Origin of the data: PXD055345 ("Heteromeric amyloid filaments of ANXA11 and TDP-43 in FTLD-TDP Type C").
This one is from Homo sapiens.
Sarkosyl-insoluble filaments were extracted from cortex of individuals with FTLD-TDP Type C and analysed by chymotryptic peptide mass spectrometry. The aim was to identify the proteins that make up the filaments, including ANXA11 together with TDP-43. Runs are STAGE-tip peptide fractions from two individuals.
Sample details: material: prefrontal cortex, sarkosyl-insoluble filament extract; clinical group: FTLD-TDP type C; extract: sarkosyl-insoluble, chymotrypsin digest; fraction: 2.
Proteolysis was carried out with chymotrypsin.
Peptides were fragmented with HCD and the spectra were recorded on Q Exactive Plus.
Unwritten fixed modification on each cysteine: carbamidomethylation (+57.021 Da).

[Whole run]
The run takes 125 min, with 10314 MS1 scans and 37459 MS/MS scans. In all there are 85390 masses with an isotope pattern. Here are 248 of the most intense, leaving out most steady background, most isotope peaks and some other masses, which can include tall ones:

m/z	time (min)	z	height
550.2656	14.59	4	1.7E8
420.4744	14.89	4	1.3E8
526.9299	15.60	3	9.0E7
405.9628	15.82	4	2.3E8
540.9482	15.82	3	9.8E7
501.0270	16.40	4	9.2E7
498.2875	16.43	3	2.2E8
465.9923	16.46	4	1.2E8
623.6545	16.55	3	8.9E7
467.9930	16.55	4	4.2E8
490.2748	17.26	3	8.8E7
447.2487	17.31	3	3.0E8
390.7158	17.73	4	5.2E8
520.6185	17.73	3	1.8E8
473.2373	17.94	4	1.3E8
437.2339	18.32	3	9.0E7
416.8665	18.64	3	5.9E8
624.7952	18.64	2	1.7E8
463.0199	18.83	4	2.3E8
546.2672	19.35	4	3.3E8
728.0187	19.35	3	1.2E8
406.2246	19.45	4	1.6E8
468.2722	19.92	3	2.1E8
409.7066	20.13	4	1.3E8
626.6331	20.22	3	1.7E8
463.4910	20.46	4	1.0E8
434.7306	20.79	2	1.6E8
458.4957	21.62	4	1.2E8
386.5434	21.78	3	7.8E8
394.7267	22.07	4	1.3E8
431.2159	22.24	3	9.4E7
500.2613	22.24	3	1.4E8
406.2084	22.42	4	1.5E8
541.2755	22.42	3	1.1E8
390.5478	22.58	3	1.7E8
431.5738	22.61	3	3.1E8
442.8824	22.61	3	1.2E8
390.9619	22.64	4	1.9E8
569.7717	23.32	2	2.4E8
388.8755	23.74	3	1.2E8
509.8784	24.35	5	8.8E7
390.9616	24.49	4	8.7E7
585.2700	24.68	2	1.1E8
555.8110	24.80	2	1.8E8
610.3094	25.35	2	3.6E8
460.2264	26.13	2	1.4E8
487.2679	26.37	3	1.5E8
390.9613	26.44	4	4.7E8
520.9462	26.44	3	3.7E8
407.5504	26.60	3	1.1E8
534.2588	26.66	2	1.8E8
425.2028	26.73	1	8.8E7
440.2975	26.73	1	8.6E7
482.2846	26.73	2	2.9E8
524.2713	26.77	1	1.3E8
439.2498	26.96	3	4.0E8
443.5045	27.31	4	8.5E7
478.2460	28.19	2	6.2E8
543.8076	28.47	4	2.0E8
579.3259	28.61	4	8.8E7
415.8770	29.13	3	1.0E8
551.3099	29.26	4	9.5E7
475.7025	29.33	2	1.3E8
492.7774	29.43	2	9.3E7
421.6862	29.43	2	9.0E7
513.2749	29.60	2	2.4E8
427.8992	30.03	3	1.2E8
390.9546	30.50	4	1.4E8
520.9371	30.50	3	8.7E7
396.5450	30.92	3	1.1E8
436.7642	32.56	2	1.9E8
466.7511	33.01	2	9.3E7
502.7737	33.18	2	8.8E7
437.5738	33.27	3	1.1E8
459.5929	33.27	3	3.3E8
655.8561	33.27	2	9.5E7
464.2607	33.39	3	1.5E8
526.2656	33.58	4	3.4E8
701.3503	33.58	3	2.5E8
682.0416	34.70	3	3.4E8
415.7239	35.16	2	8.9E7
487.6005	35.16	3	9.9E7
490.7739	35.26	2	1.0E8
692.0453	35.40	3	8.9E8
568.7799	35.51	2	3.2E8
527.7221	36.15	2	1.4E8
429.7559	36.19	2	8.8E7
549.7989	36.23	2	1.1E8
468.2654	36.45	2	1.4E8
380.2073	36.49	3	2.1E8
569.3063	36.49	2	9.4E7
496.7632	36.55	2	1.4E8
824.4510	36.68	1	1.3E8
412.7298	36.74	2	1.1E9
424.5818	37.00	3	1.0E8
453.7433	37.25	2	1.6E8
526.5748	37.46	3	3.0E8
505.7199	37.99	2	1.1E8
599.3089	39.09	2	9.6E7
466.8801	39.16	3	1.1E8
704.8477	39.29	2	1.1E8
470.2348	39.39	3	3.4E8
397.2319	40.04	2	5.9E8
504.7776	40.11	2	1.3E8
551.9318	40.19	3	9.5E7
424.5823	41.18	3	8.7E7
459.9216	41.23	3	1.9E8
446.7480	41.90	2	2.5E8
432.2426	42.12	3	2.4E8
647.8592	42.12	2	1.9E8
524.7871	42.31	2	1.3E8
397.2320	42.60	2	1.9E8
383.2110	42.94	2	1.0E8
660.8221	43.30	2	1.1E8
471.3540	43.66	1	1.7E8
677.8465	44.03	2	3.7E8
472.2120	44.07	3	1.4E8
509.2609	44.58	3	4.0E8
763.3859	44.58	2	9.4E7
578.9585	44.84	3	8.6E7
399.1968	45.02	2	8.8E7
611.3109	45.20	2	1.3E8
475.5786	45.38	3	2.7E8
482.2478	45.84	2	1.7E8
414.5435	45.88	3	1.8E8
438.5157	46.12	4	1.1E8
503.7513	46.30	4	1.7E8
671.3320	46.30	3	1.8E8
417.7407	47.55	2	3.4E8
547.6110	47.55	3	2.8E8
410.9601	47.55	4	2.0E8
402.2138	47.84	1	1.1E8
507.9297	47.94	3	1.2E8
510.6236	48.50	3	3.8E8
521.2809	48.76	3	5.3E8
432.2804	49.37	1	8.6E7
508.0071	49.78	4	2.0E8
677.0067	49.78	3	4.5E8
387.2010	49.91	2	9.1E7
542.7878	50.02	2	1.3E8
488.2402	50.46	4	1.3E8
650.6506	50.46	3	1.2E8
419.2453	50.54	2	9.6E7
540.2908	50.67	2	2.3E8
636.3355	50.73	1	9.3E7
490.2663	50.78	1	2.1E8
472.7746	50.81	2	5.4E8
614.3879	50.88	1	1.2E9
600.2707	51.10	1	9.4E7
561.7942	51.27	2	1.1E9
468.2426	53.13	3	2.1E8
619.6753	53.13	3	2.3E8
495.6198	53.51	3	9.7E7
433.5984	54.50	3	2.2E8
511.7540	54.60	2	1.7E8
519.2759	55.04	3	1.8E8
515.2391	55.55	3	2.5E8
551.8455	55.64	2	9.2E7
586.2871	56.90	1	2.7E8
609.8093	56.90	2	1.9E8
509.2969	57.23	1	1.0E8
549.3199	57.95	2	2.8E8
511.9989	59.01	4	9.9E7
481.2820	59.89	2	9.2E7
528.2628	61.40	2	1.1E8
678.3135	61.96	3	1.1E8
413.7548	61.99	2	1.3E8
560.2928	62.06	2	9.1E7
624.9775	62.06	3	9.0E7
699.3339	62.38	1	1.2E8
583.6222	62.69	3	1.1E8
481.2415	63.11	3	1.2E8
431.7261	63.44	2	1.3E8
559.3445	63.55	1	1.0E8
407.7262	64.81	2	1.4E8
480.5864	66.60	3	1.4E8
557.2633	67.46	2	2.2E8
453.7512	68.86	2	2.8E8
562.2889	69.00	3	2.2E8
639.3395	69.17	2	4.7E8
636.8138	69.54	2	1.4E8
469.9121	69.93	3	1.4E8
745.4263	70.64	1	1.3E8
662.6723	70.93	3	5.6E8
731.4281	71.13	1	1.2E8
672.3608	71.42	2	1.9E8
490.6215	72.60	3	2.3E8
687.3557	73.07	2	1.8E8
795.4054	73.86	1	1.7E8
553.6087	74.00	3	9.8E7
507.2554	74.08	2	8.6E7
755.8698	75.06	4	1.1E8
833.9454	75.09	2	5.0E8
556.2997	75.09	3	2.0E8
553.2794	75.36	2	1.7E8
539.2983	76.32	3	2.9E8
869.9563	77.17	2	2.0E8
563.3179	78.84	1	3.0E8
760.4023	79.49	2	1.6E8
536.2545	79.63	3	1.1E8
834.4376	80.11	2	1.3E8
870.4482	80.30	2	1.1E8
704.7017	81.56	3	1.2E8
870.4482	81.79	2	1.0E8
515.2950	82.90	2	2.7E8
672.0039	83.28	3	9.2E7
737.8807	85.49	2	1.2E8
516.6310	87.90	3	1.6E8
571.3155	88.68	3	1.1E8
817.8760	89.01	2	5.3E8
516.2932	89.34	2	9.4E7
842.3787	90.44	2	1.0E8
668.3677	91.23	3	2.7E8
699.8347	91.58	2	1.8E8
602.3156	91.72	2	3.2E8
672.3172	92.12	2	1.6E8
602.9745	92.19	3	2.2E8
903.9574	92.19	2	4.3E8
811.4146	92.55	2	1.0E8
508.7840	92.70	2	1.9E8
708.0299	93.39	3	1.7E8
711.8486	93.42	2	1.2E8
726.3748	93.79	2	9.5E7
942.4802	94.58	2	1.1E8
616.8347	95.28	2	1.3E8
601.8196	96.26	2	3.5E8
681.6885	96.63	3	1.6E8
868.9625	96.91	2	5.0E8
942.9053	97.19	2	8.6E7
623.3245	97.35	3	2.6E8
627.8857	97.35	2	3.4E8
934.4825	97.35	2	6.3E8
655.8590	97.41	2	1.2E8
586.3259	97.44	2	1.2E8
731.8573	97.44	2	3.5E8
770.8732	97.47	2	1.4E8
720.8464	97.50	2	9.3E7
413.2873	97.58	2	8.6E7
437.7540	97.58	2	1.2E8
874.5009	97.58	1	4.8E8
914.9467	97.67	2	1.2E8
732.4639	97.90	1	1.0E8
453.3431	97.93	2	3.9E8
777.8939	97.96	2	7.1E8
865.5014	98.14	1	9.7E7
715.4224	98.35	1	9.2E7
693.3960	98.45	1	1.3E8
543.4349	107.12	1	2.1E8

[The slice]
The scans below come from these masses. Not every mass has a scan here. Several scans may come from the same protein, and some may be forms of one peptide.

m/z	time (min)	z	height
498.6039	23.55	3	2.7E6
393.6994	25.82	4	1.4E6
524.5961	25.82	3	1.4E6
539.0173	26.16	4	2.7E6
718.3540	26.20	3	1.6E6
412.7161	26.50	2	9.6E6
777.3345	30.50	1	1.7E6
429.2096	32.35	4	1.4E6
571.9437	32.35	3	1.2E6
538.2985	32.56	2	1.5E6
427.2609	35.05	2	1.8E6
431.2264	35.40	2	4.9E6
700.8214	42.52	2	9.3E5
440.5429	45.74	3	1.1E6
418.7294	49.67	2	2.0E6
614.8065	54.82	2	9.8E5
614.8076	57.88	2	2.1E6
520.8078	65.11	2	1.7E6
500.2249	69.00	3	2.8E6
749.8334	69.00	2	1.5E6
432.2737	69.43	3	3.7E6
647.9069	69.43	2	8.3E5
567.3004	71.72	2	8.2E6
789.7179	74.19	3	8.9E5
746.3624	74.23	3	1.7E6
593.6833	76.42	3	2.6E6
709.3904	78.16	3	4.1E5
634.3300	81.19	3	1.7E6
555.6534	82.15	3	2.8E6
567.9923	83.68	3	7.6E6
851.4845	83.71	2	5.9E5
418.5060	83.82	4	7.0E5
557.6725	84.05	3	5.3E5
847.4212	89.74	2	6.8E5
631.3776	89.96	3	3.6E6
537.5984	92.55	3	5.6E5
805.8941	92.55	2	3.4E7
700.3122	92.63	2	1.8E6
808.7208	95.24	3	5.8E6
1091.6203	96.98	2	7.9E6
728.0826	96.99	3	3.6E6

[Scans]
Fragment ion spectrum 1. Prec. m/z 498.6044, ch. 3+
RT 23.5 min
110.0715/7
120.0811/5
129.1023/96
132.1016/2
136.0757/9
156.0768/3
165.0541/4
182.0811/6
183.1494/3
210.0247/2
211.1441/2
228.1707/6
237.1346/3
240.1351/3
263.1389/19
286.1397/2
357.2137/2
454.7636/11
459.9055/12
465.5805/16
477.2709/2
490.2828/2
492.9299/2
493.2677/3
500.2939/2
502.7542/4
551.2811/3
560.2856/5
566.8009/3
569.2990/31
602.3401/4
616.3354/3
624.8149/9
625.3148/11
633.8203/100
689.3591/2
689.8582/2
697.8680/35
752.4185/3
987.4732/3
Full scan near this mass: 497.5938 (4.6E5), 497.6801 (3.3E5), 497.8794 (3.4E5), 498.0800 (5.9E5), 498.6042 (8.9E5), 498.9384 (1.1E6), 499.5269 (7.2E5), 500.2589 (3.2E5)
Ions assigned: 263.14 [y2], 752.42 [y6], 454.76 [y7^2], 569.30 [y10^2], 633.82 [y11^2], 697.87 [y12^2], 465.58 [y12^3], 228.17 [b2], 357.21 [b3], 566.80 [b10^2], 616.34 [b11^2], 624.81 [y11-18^2], 689.36 [y12-17^2], 211.14 [b2-17], 492.93 [parent-17^3], 237.13 [int(HV)], 110.07 [imm. H], 120.08 [imm. F], 493.27 [parent-17^3 13C], 625.31 [y11-18^2 13C], 689.86 [y12-17^2 13C]
Candidate: VKEGGDRPRHVPF [98%]

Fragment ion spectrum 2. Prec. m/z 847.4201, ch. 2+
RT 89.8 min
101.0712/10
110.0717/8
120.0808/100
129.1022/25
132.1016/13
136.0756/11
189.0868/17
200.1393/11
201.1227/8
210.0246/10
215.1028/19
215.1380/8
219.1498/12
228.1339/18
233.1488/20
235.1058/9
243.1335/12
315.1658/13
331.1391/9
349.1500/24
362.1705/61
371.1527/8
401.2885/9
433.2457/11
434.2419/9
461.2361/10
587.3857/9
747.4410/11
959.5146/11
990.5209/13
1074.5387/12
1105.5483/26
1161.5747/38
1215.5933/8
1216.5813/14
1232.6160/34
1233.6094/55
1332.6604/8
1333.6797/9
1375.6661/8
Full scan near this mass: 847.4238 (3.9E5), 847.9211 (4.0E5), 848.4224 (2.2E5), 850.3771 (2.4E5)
Ions assigned: 132.10 [y1], 233.15 [y2], 747.44 [y7], 990.52 [y9], 1105.55 [y10], 1233.61 [y11], 1332.66 [y12], 215.10 [b2], 362.17 [b3], 461.24 [b4], 215.14 [y2-18], 1215.59 [y11-18], 1216.58 [y11-17], 433.25 [a4], 189.09 [int(ST)], 200.14 [int(VQ-28)], 228.13 [int(VQ)], 101.07 [imm. Q], 120.08 [imm. F]
Candidate: VDFVQDNESRLASTL [99%]

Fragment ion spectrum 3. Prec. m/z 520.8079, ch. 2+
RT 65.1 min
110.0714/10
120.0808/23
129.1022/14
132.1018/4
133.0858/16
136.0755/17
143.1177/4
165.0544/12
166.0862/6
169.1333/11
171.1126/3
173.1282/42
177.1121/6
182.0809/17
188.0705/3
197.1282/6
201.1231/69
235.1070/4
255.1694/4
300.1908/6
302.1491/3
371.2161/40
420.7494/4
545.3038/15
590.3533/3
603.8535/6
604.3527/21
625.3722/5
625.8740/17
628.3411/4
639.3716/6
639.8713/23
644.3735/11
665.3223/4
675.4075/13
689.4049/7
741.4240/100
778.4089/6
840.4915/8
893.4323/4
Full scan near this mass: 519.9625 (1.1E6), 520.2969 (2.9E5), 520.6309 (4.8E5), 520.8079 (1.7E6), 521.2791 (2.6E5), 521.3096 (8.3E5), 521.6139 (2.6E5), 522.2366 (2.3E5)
Ions assigned: 132.10 [y1], 545.30 [y4], 644.37 [y5], 741.42 [y6], 371.22 [y6^2], 840.49 [y7], 420.75 [y7^2], 201.12 [b2], 300.19 [b3], 173.13 [a2], 169.13 [int(VP-28)], 197.13 [int(VP)]
Candidate: SLVPVQREL [99%]

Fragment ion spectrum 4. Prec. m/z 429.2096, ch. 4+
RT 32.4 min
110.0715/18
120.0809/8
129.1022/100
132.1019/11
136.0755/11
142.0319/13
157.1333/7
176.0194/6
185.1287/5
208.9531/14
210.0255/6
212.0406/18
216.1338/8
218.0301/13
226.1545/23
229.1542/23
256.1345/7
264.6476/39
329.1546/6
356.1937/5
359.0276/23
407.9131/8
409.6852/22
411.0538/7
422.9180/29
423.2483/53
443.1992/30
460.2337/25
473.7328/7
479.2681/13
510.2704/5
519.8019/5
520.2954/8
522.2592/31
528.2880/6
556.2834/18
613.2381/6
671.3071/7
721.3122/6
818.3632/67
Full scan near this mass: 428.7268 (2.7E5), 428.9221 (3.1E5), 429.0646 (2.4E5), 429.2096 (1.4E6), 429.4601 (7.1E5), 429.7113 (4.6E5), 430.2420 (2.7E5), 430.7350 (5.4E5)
Ions assigned: 460.23 [y4], 721.31 [y6], 818.36 [y7], 409.69 [y7^2], 473.73 [y8^2], 522.26 [y9^2], 329.15 [b3], 443.20 [b4], 556.28 [b5], 671.31 [b6], 528.29 [a5]
Candidate: DGRNIDPKPCTPRGM [99%]

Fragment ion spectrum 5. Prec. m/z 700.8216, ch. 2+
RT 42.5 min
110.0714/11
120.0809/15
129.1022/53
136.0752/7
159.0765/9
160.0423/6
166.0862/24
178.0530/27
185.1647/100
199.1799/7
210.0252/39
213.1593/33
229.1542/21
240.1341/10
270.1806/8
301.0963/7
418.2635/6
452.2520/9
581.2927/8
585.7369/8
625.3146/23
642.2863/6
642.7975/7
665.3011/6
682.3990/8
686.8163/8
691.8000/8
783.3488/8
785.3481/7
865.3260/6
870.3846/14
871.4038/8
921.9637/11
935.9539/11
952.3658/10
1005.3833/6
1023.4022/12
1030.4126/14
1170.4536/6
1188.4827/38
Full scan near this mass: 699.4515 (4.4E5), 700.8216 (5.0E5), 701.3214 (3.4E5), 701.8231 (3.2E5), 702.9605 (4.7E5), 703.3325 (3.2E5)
Ions assigned: 166.09 [y1], 452.25 [y4], 581.29 [y5], 783.35 [y7], 870.38 [y8], 1030.41 [y9], 1188.48 [y11], 213.16 [b2], 270.18 [b3], 585.74 [y11-18^2], 642.29 [y12-18^2], 185.16 [a2], 159.08 [int(GT)], 120.08 [imm. F]
Candidate: VIGTCSSDEKSAF [99%]

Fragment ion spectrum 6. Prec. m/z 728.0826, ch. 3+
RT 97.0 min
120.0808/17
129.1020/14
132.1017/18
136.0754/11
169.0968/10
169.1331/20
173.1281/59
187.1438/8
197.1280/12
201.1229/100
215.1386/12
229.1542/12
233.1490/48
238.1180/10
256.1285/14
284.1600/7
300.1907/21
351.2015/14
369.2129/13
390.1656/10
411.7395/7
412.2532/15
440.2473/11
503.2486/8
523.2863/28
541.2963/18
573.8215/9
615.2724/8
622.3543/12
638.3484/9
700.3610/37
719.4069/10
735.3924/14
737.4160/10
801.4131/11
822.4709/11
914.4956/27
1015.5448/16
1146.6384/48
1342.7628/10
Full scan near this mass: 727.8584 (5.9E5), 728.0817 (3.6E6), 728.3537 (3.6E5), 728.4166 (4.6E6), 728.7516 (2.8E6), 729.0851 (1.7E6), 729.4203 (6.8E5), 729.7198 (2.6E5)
Ions assigned: 132.10 [y1], 233.15 [y2], 735.39 [y6], 1146.64 [y10], 573.82 [y10^2], 1342.76 [y12], 201.12 [b2], 300.19 [b3], 215.14 [y2-18], 822.47 [b9-18], 173.13 [a2], 169.10 [int(PA)], 169.13 [int(VP-28)], 197.13 [int(VP)], 238.12 [int(PAS-18)], 256.13 [int(PAS)], 284.16 [int(VPS)], 369.21 [int(PASI)], 390.17 [int(PEY)], 412.25 [int(PSVK)], 440.25 [int(PASIA)], 503.25 [int(PEYL)], 541.30 [int(PASIAT)], 638.35 [int(PSVKPE)], 136.08 [imm. Y]
Candidate: TVVPASIATPVPSVKPEYLTL [65%]; or PASIATPVPSVKPEYLTLLVS [25%]

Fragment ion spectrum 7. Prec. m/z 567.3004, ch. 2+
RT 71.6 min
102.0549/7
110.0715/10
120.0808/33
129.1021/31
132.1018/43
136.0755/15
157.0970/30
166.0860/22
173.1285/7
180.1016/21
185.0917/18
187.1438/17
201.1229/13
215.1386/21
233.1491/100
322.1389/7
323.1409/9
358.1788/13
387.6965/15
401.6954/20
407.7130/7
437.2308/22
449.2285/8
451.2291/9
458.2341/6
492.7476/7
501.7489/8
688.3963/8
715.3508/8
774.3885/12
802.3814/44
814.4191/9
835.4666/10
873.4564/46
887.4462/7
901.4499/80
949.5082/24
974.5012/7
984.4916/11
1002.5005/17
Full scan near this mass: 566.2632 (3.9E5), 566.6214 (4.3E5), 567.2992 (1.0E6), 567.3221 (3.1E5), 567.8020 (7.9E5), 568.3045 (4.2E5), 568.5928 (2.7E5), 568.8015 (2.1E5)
Ions assigned: 132.10 [y1], 233.15 [y2], 688.40 [y6], 835.47 [y7], 949.51 [y8], 185.09 [b2], 802.38 [b7], 401.70 [b7^2], 901.45 [b8], 451.23 [b8^2], 1002.50 [b9], 501.75 [b9^2], 215.14 [y2-18], 984.49 [b9-18], 492.75 [b9-18^2], 157.10 [a2], 774.39 [a7], 873.46 [a8], 974.50 [a9], 173.13 [int(VT-28)], 201.12 [int(VT)], 715.35 [int(PNFREA)], 102.05 [imm. E], 120.08 [imm. F]
Candidate: SPNFREAVTL [99%]

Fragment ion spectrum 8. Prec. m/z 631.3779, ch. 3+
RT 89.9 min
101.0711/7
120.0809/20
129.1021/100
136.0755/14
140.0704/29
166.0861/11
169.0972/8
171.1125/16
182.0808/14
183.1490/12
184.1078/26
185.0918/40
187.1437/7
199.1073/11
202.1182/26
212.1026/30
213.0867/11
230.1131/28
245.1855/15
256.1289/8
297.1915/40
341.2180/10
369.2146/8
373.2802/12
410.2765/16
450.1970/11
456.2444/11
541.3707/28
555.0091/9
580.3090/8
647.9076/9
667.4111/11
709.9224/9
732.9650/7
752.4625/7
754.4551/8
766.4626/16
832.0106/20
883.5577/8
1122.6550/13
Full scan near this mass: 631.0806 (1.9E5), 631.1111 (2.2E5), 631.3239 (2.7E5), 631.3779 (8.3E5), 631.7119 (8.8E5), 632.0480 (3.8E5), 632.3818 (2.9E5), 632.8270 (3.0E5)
Ions assigned: 245.19 [y2], 373.28 [y3], 187.14 [y3^2], 541.37 [y5], 883.56 [y9], 647.91 [y13^2], 732.97 [y15^2], 832.01 [y17^2], 555.01 [y17^3], 230.11 [b2], 212.10 [b2-18], 213.09 [b2-17], 580.31 [b6-18], 101.07 [a1], 202.12 [a2], 256.13 [int(PTG)], 297.19 [int(PAK)], 369.21 [int(PTGL)], 410.28 [int(LPAK)], 456.24 [int(PTGLS)]
Candidate: QTPTGLSPVKAGTLPAKLL [90%]

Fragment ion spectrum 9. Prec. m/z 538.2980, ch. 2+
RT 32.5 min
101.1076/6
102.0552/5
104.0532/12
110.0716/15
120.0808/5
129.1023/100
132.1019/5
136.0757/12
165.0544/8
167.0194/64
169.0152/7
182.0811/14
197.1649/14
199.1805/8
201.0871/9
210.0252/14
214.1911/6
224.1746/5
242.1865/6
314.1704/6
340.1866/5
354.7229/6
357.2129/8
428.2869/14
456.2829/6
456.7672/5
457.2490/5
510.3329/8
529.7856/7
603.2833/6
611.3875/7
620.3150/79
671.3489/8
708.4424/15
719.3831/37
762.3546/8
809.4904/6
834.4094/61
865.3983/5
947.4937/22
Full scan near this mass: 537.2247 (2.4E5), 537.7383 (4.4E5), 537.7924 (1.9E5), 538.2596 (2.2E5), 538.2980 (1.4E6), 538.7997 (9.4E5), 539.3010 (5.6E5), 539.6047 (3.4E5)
Ions assigned: 182.08 [y1], 620.32 [y5], 719.38 [y6], 834.41 [y7], 947.49 [y8], 242.19 [b2], 357.21 [b3], 456.28 [b4], 603.28 [y5-17], 224.17 [b2-18], 340.19 [b3-17], 101.11 [a1], 214.19 [a2], 428.29 [a4], 529.79 [parent-17^2], 136.08 [imm. Y]
Candidate: KIDVPANRY [99%]

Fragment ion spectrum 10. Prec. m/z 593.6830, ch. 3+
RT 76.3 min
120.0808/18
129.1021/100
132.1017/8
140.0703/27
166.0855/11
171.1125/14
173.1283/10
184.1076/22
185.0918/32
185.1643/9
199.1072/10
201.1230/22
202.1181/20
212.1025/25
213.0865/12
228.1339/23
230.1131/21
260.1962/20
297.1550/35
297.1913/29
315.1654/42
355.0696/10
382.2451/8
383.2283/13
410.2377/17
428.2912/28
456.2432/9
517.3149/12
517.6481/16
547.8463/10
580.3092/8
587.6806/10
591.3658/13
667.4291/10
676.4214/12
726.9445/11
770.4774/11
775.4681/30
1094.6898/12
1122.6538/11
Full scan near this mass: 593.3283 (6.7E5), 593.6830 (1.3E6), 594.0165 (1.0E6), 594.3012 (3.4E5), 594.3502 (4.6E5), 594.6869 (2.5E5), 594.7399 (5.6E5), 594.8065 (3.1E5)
Against scan 8, the neutral mass is about 113.08 Da lighter. Recurring here: that scan's b2. Shifted by that mass, divided by the ion's charge: that scan's y2 to 132.10 (y1 here), y3 to 260.20 (y2 here), y5 to 428.29 (y4 here), y9 to 770.48 (y8 here), y13^2 to 591.37 (y12^2 here).
Ions assigned: 132.10 [y1], 260.20 [y2], 428.29 [y4], 770.48 [y8], 1094.69 [y11], 547.85 [y11^2], 591.37 [y12^2], 676.42 [y14^2], 726.94 [y15^2], 775.47 [y16^2], 517.31 [y16^3], 230.11 [b2], 212.10 [b2-18], 213.09 [b2-17], 580.31 [b6-18], 202.12 [a2], 587.68 [parent-18^3], 297.19 [int(PAK)], 383.23 [int(TLPA)], 456.24 [int(PTGLS)], 517.65 [y16^3 13C]
Candidate: QTPTGLSPVKAGTLPAKL [99%]

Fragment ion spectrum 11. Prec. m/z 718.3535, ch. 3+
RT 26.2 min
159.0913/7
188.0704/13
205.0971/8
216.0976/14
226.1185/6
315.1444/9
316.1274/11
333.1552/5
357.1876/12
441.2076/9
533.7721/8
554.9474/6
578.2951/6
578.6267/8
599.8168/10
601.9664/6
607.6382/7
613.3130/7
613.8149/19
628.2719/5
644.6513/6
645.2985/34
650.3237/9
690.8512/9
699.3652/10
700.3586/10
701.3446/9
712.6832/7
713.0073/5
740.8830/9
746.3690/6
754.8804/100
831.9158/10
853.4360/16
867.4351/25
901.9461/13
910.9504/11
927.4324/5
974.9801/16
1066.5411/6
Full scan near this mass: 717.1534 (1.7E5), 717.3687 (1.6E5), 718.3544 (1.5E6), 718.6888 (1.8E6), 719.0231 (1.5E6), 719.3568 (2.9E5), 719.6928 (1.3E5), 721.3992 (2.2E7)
Ions assigned: 205.10 [y1], 333.16 [y2], 645.30 [y6], 927.43 [y9], 357.19 [b3], 578.30 [b10^2], 613.81 [b11^2], 690.85 [b13^2], 754.88 [b14^2], 831.92 [b16^2], 867.44 [b17^2], 910.95 [b18^2], 974.98 [b19^2], 315.14 [y2-18], 316.13 [y2-17], 628.27 [y6-17], 746.37 [b14-17^2], 901.95 [b18-18^2], 712.68 [parent-17^3], 216.10 [int(SQ)], 226.12 [int(QP)], 441.21 [int(PGASQ)], 159.09 [imm. W]
Candidate: RAEPRDSKSQAPGQPGASQW [90%]

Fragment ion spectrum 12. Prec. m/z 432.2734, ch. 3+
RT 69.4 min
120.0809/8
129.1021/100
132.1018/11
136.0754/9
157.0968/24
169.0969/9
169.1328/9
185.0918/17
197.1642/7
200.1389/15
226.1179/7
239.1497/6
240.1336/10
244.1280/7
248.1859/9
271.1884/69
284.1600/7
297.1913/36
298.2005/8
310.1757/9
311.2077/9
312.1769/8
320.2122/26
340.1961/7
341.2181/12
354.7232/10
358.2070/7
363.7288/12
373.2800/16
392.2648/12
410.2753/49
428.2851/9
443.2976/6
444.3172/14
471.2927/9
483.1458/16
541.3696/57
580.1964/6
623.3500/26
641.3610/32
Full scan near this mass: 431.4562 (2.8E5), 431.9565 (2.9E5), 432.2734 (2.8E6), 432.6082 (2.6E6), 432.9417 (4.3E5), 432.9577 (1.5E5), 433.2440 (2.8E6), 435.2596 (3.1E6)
Ions assigned: 132.10 [y1], 373.28 [y3], 444.32 [y4], 541.37 [y5], 271.19 [y5^2], 185.09 [b2], 284.16 [b3], 641.36 [b7], 623.35 [b7-18], 312.18 [b7-18^2], 157.10 [a2], 297.19 [int(PAK)], 358.21 [int(KAGT)], 410.28 [int(LPAK)]
Candidate: SPVKAGTLPAKLL [99%]

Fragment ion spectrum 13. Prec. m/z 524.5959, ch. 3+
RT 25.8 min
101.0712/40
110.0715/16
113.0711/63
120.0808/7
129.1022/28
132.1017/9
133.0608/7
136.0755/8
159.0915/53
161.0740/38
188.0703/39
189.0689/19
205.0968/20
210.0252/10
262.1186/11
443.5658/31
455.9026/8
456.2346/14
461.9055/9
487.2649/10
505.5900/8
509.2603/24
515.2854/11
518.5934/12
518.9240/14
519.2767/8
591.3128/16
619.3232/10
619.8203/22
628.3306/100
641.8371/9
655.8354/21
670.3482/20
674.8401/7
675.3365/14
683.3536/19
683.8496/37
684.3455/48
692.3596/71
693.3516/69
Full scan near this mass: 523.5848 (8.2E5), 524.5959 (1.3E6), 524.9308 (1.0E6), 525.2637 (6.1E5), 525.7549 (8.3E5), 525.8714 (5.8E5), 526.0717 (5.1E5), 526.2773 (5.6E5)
Ions assigned: 205.10 [y1], 262.12 [y2], 515.29 [y8^2], 628.33 [y10^2], 692.36 [y11^2], 461.91 [y11^3], 505.59 [y12^3], 189.07 [b2], 591.31 [b10^2], 655.84 [b11^2], 684.35 [b12^2], 619.32 [y10-18^2], 619.82 [y10-17^2], 683.35 [y11-18^2], 683.85 [y11-17^2], 675.34 [b12-18^2], 161.07 [a2], 518.59 [parent-18^3], 518.92 [parent-17^3], 101.07 [imm. Q], 159.09 [imm. W]
Candidate: GMQPERTRPKEGW [99%]

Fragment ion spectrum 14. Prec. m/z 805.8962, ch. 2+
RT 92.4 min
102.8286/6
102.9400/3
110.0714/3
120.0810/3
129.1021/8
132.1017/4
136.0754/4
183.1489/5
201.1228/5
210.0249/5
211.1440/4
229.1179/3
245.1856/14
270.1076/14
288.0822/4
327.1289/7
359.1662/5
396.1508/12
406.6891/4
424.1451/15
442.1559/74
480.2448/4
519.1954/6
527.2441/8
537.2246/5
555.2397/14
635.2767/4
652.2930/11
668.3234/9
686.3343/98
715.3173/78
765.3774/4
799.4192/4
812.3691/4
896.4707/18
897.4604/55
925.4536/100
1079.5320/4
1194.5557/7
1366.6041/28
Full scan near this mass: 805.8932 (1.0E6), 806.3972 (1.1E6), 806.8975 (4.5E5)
Ions assigned: 132.10 [y1], 245.19 [y2], 686.33 [y7], 799.42 [y8], 896.47 [y9], 359.17 [b3], 519.20 [b4], 715.32 [b6], 812.37 [b7], 406.69 [b7^2], 925.45 [b8], 1079.53 [b10], 1194.56 [b11], 1366.60 [b13], 668.32 [y7-18], 897.46 [a8], 183.15 [int(PL-28)], 201.12 [int(DL-28)], 211.14 [int(PL)], 229.12 [int(DL)], 270.11 [int(PGD)], 288.08 [int(DGD)], 327.13 [int(PGDG)], 442.16 [int(PGDGD)], 480.24 [int(PLPGD)], 555.24 [int(PGDGDL)]
Candidate: SRDCPVPLPGDGDLL [99%]

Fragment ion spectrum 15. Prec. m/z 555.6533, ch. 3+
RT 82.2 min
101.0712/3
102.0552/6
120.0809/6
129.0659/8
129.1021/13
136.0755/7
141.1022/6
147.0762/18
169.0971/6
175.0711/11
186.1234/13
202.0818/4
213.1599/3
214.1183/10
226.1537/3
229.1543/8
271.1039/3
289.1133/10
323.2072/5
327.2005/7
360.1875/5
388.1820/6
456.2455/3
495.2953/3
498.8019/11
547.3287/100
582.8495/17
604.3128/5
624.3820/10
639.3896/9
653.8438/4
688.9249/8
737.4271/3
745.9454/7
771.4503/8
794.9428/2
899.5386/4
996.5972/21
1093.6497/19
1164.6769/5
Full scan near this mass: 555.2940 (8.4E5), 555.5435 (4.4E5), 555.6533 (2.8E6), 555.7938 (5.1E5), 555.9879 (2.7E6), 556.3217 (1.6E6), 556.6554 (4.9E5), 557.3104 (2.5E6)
Ions assigned: 229.15 [y2], 624.38 [y6], 771.45 [y7], 899.54 [y8], 996.60 [y9], 498.80 [y9^2], 1093.65 [y10], 547.33 [y10^2], 1164.68 [y11], 582.85 [y11^2], 639.39 [y12^2], 688.92 [y13^2], 745.95 [y14^2], 175.07 [b2], 289.11 [b3], 388.18 [b4], 737.43 [y14-17^2], 271.10 [b3-18], 147.08 [a2], 360.19 [a4], 141.10 [int(AP-28)], 169.10 [int(AP)], 186.12 [int(NV-28)], 202.08 [int(SN)], 213.16 [int(VI)], 214.12 [int(NV)], 226.15 [int(PK)], 323.21 [int(PPK)], 327.20 [int(NVI)], 120.08 [imm. F]
Candidate: SSNVIAPPKFPRAAPL [99%]

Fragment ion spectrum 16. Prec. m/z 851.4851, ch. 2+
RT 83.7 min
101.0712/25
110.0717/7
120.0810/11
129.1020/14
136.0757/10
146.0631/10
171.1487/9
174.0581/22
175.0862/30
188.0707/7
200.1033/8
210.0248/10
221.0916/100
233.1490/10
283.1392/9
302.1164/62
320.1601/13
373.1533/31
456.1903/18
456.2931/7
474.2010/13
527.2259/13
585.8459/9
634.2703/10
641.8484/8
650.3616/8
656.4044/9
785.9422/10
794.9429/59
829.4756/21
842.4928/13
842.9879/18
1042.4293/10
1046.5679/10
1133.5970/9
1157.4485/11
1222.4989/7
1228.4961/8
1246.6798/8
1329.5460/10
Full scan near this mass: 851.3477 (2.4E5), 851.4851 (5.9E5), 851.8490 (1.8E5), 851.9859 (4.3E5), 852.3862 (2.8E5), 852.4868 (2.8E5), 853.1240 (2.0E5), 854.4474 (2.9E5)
Ions assigned: 233.15 [y2], 1046.57 [y9], 1133.60 [y10], 1246.68 [y11], 456.29 [b4], 656.40 [b6], 585.85 [b10^2], 650.36 [b11^2], 785.94 [b14^2], 641.85 [b11-17^2], 171.15 [a2], 842.49 [parent-18^2], 842.99 [parent-17^2], 120.08 [imm. F]
Candidate: VVTRLSPNFREAVTL [99%]

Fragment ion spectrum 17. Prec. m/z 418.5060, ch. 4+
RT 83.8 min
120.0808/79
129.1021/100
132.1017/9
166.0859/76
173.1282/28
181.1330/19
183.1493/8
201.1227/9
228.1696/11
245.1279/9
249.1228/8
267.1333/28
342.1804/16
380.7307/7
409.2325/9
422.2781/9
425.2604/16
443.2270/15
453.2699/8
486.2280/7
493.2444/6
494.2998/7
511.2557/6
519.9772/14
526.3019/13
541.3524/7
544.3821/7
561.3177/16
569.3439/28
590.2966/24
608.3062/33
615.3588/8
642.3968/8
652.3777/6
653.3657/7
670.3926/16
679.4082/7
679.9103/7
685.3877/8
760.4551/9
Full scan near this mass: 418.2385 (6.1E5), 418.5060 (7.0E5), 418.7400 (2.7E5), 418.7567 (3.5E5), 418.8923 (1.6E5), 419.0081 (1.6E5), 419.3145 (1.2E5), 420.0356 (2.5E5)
Ions assigned: 132.10 [y1], 544.38 [y5], 760.46 [y7], 380.73 [y7^2], 494.30 [y10^2], 615.36 [y12^2], 679.41 [y13^2], 453.27 [y13^3], 519.98 [y15^3], 201.12 [b2], 670.39 [y13-18^2], 173.13 [a2], 679.91 [y13^2 13C]
Candidate: ISLKELGGLSEGKKVL [99%]
Further peaks fit a co-eluting peptide: KVPPFTF (2+), giving 166.09 [y1], 228.17 [b2], 267.13 [y2], 422.28 [b4], 511.26 [y4], 569.34 [b5], 608.31 [y5]

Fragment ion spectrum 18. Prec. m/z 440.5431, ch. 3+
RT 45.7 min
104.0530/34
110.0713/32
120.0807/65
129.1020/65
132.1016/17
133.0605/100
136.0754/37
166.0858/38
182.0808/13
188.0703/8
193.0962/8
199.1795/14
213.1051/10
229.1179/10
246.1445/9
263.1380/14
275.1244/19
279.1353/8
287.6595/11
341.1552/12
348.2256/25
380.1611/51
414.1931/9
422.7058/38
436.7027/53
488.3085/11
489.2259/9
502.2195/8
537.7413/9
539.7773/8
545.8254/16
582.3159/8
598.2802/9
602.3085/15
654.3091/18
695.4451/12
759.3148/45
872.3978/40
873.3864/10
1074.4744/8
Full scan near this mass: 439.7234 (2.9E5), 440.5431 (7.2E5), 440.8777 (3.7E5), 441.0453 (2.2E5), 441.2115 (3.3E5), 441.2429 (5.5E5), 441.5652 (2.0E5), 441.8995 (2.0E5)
Ions assigned: 133.06 [y1], 246.14 [y2], 275.12 [b2], 759.31 [b7], 380.16 [b7^2], 872.40 [b8], 436.70 [b8^2], 502.22 [b9^2], 1074.47 [b10], 537.74 [b10^2], 229.12 [y2-17], 598.28 [int(PGTDNI)], 104.05 [imm. M], 110.07 [imm. H]
Candidate: HHPGTDNIMALN [99%]

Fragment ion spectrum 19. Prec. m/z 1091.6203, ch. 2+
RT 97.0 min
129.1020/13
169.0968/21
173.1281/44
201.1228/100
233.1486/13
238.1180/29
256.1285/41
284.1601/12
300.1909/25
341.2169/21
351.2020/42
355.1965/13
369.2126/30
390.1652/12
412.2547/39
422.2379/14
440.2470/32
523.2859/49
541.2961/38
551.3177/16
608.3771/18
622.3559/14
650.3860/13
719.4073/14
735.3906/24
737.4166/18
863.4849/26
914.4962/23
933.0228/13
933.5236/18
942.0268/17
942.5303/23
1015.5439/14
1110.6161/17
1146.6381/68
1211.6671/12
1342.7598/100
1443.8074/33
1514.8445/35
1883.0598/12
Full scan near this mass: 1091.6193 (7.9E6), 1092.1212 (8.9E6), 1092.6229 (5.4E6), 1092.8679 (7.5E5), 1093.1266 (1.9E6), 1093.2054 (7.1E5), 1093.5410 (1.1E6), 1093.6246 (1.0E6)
Ions assigned: 233.15 [y2], 735.39 [y6], 863.48 [y7], 1146.64 [y10], 1342.76 [y12], 1443.81 [y13], 1514.84 [y14], 1883.06 [y18], 942.03 [y18^2], 201.12 [b2], 300.19 [b3], 933.02 [y18-18^2], 650.39 [b7-18], 173.13 [a2], 169.10 [int(PA)], 238.12 [int(PAS-18)], 256.13 [int(PAS)], 284.16 [int(VPS)], 355.20 [int(KPE)], 369.21 [int(PASI)], 390.17 [int(PEY)], 412.25 [int(PSVK)], 440.25 [int(PASIA)], 541.30 [int(PASIAT)], 608.38 [int(PVPSVK)], 933.52 [y18-18^2 13C], 942.53 [y18^2 13C]
Candidate: TVVPASIATPVPSVKPEYLTL [90%]

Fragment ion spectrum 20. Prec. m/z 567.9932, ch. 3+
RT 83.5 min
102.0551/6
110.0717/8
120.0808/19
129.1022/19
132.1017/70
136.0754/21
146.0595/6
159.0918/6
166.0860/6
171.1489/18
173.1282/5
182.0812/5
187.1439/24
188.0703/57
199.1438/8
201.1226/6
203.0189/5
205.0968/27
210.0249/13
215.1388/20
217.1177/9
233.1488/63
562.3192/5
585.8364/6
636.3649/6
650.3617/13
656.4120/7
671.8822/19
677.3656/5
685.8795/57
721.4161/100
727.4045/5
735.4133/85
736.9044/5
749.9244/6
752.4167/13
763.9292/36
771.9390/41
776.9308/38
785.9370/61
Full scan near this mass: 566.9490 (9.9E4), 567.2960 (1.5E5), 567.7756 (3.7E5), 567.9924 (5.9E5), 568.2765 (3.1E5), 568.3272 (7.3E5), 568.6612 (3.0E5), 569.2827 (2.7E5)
The same neutral mass as scan 16, at another charge and at about the same time. Recurring here: that scan's b6, b10^2, b11^2, b14^2 and y2.
Ions assigned: 132.10 [y1], 233.15 [y2], 752.42 [y13^2], 199.14 [b2], 656.41 [b6], 585.84 [b10^2], 650.36 [b11^2], 685.88 [b12^2], 735.41 [b13^2], 785.94 [b14^2], 215.14 [y2-18], 677.37 [b12-17^2], 776.93 [b14-18^2], 171.15 [a2], 562.32 [parent-17^3], 173.13 [int(VT-28)], 201.12 [int(VT)], 102.06 [imm. E], 120.08 [imm. F]
Candidate: VVTRLSPNFREAVTL [99%]

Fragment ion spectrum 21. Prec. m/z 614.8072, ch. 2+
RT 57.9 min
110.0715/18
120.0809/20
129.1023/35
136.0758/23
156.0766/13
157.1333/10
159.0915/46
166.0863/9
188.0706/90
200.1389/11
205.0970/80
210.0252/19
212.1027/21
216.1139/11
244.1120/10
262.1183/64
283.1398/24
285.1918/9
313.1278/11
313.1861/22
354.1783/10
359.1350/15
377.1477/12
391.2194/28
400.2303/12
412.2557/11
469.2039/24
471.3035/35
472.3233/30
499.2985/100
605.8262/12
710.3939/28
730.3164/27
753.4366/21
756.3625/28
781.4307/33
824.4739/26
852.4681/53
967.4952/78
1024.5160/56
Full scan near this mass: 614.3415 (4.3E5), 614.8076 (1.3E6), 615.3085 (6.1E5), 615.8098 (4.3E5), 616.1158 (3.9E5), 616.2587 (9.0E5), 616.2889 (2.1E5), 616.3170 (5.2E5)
Ions assigned: 205.10 [y1], 262.12 [y2], 377.15 [y3], 730.32 [y7], 400.23 [b4], 499.30 [b5], 710.39 [b7], 781.43 [b8], 391.22 [b8^2], 852.47 [b9], 967.50 [b10], 1024.52 [b11], 359.14 [y3-18], 471.30 [a5], 753.44 [a8], 824.47 [a9], 212.10 [int(PN)], 283.14 [int(PNA)], 354.18 [int(PNAA)], 469.20 [int(PNAAN(deam))], 159.09 [imm. W]
Candidate: GSRVVPNAAN(deam)GW [99%]

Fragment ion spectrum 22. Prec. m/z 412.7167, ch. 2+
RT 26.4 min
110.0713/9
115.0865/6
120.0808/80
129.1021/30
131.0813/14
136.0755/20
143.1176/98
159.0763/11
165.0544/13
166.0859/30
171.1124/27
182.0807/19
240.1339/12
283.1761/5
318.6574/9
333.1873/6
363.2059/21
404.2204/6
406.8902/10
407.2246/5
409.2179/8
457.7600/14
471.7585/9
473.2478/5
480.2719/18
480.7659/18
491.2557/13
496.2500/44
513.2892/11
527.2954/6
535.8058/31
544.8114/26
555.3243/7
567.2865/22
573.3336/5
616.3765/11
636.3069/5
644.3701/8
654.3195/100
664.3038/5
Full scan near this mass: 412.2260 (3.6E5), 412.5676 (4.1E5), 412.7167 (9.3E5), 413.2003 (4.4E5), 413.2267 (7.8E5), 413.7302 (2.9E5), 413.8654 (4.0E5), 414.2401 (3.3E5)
Ions assigned: 182.08 [y1], 409.22 [y3], 496.25 [y4], 567.29 [y5], 654.32 [y6], 171.11 [b2], 636.31 [y6-18], 318.66 [y6-18^2], 240.13 [b3-18], 143.12 [a2], 131.08 [int(SA-28)], 159.08 [int(SA)], 136.08 [imm. Y]
Candidate: GLSASARY [98%]

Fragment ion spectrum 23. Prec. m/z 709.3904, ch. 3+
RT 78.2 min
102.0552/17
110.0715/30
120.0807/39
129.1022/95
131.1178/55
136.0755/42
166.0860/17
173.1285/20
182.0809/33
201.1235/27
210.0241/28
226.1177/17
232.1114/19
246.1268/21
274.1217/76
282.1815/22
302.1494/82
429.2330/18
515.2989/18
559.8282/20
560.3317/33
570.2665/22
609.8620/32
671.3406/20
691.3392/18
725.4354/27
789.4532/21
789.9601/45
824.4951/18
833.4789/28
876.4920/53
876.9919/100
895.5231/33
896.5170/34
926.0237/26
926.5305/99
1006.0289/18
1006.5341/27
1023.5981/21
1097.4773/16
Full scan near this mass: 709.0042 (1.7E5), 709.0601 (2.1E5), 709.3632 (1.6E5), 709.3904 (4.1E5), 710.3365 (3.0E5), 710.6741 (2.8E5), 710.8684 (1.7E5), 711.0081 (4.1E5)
Ions assigned: 302.15 [y2], 895.52 [y7], 1023.60 [y8], 789.45 [y13^2], 876.49 [y15^2], 926.02 [y16^2], 1006.03 [y17^2], 274.12 [b2], 246.13 [a2], 789.96 [y13^2 13C], 876.99 [y15^2 13C], 926.53 [y16^2 13C], 1006.53 [y17^2 13C]
Candidate: LCVSSPTIKDKPVQIRPW isolated at M+2 [90%]

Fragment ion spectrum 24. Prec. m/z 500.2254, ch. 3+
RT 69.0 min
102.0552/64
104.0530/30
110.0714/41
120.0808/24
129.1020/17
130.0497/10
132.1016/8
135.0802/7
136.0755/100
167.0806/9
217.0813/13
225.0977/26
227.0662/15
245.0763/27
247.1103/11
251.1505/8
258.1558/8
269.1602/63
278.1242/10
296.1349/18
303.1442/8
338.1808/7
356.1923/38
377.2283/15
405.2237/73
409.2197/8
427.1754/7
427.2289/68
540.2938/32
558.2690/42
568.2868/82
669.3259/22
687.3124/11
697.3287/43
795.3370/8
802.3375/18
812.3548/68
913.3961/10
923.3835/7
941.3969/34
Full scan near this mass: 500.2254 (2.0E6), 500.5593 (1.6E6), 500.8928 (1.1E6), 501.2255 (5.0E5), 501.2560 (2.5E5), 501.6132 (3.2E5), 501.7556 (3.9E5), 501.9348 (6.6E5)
Ions assigned: 132.10 [y1], 269.16 [y2], 356.19 [y3], 427.23 [y4], 558.27 [y5], 687.31 [y6], 802.34 [y7], 258.16 [b2], 405.22 [b3], 568.29 [b4], 697.33 [b5], 812.35 [b6], 941.40 [b7], 251.15 [y2-18], 338.18 [y3-18], 409.22 [y4-18], 923.38 [b7-18], 377.23 [a3], 540.29 [a4], 217.08 [int(ED-28)], 225.10 [int(SH)], 227.07 [int(ED-18)], 245.08 [int(ED)], 278.12 [int(ASH-18)], 296.13 [int(ASH)], 427.18 [int(MASH)], 102.06 [imm. E], 104.05 [imm. M], 110.07 [imm. H], 120.08 [imm. F], 136.08 [imm. Y]
Candidate: RTFYEDEMASHL [99%]

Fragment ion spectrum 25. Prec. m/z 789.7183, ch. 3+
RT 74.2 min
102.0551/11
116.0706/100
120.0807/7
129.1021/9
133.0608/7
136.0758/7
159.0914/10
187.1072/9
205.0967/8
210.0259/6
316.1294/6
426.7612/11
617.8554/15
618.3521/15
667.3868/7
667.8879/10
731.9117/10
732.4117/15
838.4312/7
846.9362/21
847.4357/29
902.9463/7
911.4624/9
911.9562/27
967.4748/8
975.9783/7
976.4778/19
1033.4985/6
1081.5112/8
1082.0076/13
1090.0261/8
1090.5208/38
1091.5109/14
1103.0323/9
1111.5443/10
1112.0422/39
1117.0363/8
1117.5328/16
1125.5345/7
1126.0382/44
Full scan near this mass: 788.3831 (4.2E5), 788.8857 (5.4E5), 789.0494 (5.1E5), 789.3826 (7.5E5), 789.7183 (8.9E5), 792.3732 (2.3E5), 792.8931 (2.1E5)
Ions assigned: 116.07 [y1], 187.11 [y2], 426.76 [b7^2], 617.86 [b11^2], 667.39 [b12^2], 731.91 [b13^2], 846.94 [b15^2], 911.46 [b16^2], 975.98 [b17^2], 1090.03 [b21^2], 1125.53 [b22^2], 838.43 [b15-17^2], 902.95 [b16-17^2], 967.47 [b17-17^2], 1081.51 [b21-17^2], 1117.04 [b22-17^2], 102.06 [imm. E], 618.35 [b11^2 13C], 667.89 [b12^2 13C], 732.41 [b13^2 13C], 847.44 [b15^2 13C], 911.96 [b16^2 13C], 976.48 [b17^2 13C], 1082.01 [b21-17^2 13C], 1090.52 [b21^2 13C], 1117.53 [b22-17^2 13C], 1126.04 [b22^2 13C]
Candidate: QRQIRGIPGLDVEDDEEGGGGAP isolated at M+2 [90%]

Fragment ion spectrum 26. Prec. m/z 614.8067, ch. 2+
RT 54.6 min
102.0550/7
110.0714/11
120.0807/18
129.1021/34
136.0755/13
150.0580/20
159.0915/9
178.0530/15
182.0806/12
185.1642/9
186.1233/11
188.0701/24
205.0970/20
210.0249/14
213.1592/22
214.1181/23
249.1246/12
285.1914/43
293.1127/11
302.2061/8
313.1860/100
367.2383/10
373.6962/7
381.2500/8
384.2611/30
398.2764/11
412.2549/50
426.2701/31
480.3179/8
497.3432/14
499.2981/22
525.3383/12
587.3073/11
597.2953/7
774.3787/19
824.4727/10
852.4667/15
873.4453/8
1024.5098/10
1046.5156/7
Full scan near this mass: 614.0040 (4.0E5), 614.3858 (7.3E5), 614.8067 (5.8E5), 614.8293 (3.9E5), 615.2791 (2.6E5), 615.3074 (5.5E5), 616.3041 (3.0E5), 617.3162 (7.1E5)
The same precursor as scan 21, but 3 min earlier. Shared peaks include that scan's b5, b9, b11 and y1.
Ions assigned: 205.10 [y1], 499.30 [b5], 852.47 [b9], 1024.51 [b11], 824.47 [a9], 159.09 [imm. W]
Candidate: GSRVVPNAAN(deam)GW [75%]; or other [25%]

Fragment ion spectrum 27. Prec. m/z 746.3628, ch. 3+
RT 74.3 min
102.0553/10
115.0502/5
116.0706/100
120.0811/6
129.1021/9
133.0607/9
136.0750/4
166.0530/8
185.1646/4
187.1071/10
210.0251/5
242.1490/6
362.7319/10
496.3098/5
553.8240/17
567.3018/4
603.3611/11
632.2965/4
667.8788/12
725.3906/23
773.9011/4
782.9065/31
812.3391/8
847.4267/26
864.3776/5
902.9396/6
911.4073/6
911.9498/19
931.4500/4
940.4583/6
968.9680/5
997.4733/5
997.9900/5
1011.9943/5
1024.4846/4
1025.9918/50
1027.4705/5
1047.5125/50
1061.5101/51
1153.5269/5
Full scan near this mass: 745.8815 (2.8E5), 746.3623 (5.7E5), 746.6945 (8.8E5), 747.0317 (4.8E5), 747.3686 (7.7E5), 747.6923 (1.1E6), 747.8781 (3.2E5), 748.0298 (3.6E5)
Ions assigned: 116.07 [y1], 187.11 [y2], 362.73 [b6^2], 496.31 [b9^2], 553.82 [b10^2], 603.36 [b11^2], 667.88 [b12^2], 725.39 [b13^2], 782.91 [b14^2], 847.43 [b15^2], 911.95 [b16^2], 940.46 [b17^2], 968.97 [b18^2], 997.47 [b19^2], 1025.99 [b20^2], 1061.51 [b21^2], 911.41 [y19-18^2], 773.90 [b14-18^2], 902.94 [b16-18^2], 931.45 [b17-18^2], 115.05 [int(GG)], 242.15 [int(QI)], 102.06 [imm. E]
Candidate: RQIRGIPGLDVEDDEEGGGGAP [99%]

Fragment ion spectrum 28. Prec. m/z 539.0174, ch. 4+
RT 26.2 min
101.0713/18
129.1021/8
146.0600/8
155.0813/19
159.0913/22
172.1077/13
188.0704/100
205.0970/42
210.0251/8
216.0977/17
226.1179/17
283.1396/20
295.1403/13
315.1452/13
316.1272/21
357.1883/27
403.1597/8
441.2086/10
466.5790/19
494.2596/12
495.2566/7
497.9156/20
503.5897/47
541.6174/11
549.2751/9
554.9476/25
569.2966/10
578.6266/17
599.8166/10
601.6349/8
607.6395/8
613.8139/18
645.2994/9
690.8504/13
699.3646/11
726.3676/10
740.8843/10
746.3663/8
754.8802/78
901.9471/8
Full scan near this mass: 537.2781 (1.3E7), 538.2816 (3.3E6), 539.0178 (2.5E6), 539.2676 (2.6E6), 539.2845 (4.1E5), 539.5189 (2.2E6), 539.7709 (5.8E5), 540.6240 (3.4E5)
The same neutral mass as scan 11, at another charge and at about the same time. Recurring here: that scan's b3, b11^2, b13^2, b14^2, y1 and y6.
Ions assigned: 205.10 [y1], 645.30 [y6], 357.19 [b3], 613.81 [b11^2], 690.85 [b13^2], 754.88 [b14^2], 503.59 [b14^3], 554.95 [b16^3], 578.63 [b17^3], 607.64 [b18^3], 315.15 [y2-18], 316.13 [y2-17], 403.16 [y3-17], 569.30 [b10-18^2], 746.37 [b14-17^2], 901.95 [b18-18^2], 155.08 [int(PG)], 216.10 [int(SQ)], 226.12 [int(QP)], 283.14 [int(PGQ)], 441.21 [int(PGASQ)], 101.07 [imm. Q], 159.09 [imm. W]
Candidate: RAEPRDSKSQAPGQPGASQW [90%]

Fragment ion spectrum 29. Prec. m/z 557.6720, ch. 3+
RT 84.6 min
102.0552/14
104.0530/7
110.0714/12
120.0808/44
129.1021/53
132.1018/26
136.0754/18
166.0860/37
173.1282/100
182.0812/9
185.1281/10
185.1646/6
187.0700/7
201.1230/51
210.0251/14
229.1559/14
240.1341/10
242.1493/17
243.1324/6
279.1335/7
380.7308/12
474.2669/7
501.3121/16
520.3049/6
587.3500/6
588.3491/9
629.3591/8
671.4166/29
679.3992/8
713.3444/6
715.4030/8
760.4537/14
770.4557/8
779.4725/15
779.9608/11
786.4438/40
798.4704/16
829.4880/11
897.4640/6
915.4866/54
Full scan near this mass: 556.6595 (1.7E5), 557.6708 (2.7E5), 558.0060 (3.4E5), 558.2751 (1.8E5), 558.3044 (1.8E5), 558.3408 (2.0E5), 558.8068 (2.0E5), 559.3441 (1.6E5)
The same neutral mass as scan 17, at another charge. Recurring here: that scan's b2, y1, y7, y7^2 and y13^2.
Ions assigned: 132.10 [y1], 760.45 [y7], 380.73 [y7^2], 679.40 [y13^2], 201.12 [b2], 798.47 [b8], 770.46 [b15^2], 173.13 [a2], 102.06 [imm. E]
Candidate: ISLKELGGLSEGKKVL [90%]
Further peaks fit a co-eluting peptide: SLEDGLNRVL (2+), giving 501.31 [y4], 671.42 [y6], 786.44 [y7], 915.49 [y8]

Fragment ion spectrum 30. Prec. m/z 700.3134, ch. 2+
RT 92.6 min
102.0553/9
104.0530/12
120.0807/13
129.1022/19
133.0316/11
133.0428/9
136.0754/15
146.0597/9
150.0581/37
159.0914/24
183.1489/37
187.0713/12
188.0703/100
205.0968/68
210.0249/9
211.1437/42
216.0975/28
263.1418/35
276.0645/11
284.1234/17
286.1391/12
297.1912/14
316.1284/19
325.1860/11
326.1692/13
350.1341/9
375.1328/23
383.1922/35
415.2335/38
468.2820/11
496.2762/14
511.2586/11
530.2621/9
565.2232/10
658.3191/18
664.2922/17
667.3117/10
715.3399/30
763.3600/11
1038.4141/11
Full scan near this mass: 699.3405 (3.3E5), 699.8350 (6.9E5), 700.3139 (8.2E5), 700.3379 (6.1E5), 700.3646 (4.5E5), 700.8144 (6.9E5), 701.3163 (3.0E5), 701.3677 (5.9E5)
Ions assigned: 150.06 [y1], 263.14 [y2], 216.10 [b2], 565.22 [b5], 664.29 [b6], 763.36 [b7], 1038.41 [b9], 286.14 [int(GEV)], 350.13 [int(YGE)], 375.13 [int(VDC)], 102.06 [imm. E], 104.05 [imm. M], 133.04 [imm. C(cam)], 136.08 [imm. Y]
Candidate: SQYGEVVDCVIM [99%]

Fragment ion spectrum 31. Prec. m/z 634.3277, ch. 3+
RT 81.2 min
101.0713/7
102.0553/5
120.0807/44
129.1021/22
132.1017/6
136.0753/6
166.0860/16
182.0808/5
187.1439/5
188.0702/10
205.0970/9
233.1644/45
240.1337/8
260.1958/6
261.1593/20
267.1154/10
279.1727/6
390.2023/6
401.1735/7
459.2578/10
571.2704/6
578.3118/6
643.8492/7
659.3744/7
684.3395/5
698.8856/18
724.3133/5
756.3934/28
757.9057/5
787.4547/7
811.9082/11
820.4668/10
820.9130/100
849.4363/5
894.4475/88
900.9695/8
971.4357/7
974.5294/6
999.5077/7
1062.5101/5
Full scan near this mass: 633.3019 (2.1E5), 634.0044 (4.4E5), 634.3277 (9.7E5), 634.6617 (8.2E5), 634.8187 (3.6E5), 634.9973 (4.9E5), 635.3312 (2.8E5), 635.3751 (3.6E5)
Ions assigned: 132.10 [y1], 659.37 [y5], 578.31 [y9^2], 698.89 [y11^2], 756.39 [y12^2], 820.91 [y13^2], 894.45 [y14^2], 261.16 [b2], 390.20 [b3], 811.91 [y13-18^2], 233.16 [a2], 101.07 [imm. Q], 102.06 [imm. E], 120.08 [imm. F]
Candidate: IFEDQIRPQDREELL [99%]

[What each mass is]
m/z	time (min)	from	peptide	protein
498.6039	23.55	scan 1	VKEGGDRPRHVPF	CPEB3
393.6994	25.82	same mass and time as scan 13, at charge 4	GMQPERTRPKEGW	DAZAP1
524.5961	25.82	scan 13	GMQPERTRPKEGW	DAZAP1
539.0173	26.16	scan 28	RAEPRDSKSQAPGQPGASQW	DAZAP1
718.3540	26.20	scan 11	RAEPRDSKSQAPGQPGASQW	DAZAP1
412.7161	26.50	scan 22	GLSASARY	PTGR3
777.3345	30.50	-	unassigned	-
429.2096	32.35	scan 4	DGRNIDPKPCTPRGM	DAZAP1
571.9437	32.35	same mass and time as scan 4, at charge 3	DGRNIDPKPCTPRGM	DAZAP1
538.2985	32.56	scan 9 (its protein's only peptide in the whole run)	KIDVPANRY	FARSB (rests on one peptide)
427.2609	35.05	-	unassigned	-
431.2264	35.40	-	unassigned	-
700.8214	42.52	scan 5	VIGTCSSDEKSAF	PTGR3
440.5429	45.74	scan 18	HHPGTDNIMALN	CPEB3
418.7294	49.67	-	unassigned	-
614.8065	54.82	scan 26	GSRVVPNAAN(deam)GW (uncertain)	DAZAP1, if the peptide is right
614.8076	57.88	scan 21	GSRVVPNAAN(deam)GW	DAZAP1
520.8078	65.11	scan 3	SLVPVQREL	SLC4A1
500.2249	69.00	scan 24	RTFYEDEMASHL	AKAP8L
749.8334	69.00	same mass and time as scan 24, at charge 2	RTFYEDEMASHL	AKAP8L
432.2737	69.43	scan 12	SPVKAGTLPAKLL	PTGR3
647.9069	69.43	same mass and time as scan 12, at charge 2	SPVKAGTLPAKLL	PTGR3
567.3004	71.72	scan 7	SPNFREAVTL	PTGR3
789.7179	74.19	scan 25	QRQIRGIPGLDVEDDEEGGGGAP isolated at M+2	AKAP8L
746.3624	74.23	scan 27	RQIRGIPGLDVEDDEEGGGGAP	AKAP8L
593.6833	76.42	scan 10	QTPTGLSPVKAGTLPAKL	PTGR3
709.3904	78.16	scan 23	LCVSSPTIKDKPVQIRPW isolated at M+2	CPEB3 (or a close relative)
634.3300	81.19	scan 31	IFEDQIRPQDREELL	SLC4A1
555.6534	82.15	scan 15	SSNVIAPPKFPRAAPL	CPEB3
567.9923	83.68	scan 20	VVTRLSPNFREAVTL	PTGR3
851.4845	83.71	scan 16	VVTRLSPNFREAVTL	PTGR3
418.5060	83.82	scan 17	ISLKELGGLSEGKKVL	PTGR3
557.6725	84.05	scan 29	ISLKELGGLSEGKKVL	PTGR3
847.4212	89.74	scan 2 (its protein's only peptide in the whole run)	VDFVQDNESRLASTL	RIMBP2 (rests on one peptide)
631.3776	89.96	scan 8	QTPTGLSPVKAGTLPAKLL	PTGR3
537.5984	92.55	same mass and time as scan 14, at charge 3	SRDCPVPLPGDGDLL	PTGR3
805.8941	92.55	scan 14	SRDCPVPLPGDGDLL	PTGR3
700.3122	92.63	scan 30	SQYGEVVDCVIM	DAZAP1
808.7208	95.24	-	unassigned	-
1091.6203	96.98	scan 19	TVVPASIATPVPSVKPEYLTL	PTGR3
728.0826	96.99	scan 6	TVVPASIATPVPSVKPEYLTL (uncertain)	PTGR3, if the peptide is right

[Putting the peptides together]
- Scans 1, 15, 18 and 23: 4 peptides of Cytoplasmic polyadenylation element-binding protein 3 (CPEB3, Q8NE35). These scans cover residues 297-312, 396-407, 513-530 and 683-695 of its 698 residues. 1 of the peptides could also come from a close relative.
- Scans 3 and 31: 2 peptides of Band 3 anion transport protein (SLC4A1, P02730). These scans cover residues 140-154 and 334-342 of its 911 residues.
- Scans 4, 11, 13, 21, 28 and 30: 5 peptides of DAZ-associated protein 1 (DAZAP1, Q96EP5). These scans cover residues 31-42, 76-101 and 187-218 of its 407 residues. Scan 26 may belong here too.
- Scans 5, 7, 8, 10, 12, 14, 16, 17, 19, 20, 22 and 29: 10 peptides of Prostaglandin reductase 3 (PTGR3, Q8N4Q0). These scans cover residues 37-66, 108-115, 133-153, 162-177, 200-212 and 276-294 of its 377 residues. Scan 6 may belong here too.
- Scans 24, 25 and 27: 3 peptides of A-kinase anchor protein 8-like (AKAP8L, Q9ULX6). These scans cover residues 397-408 and 624-646 of its 646 residues.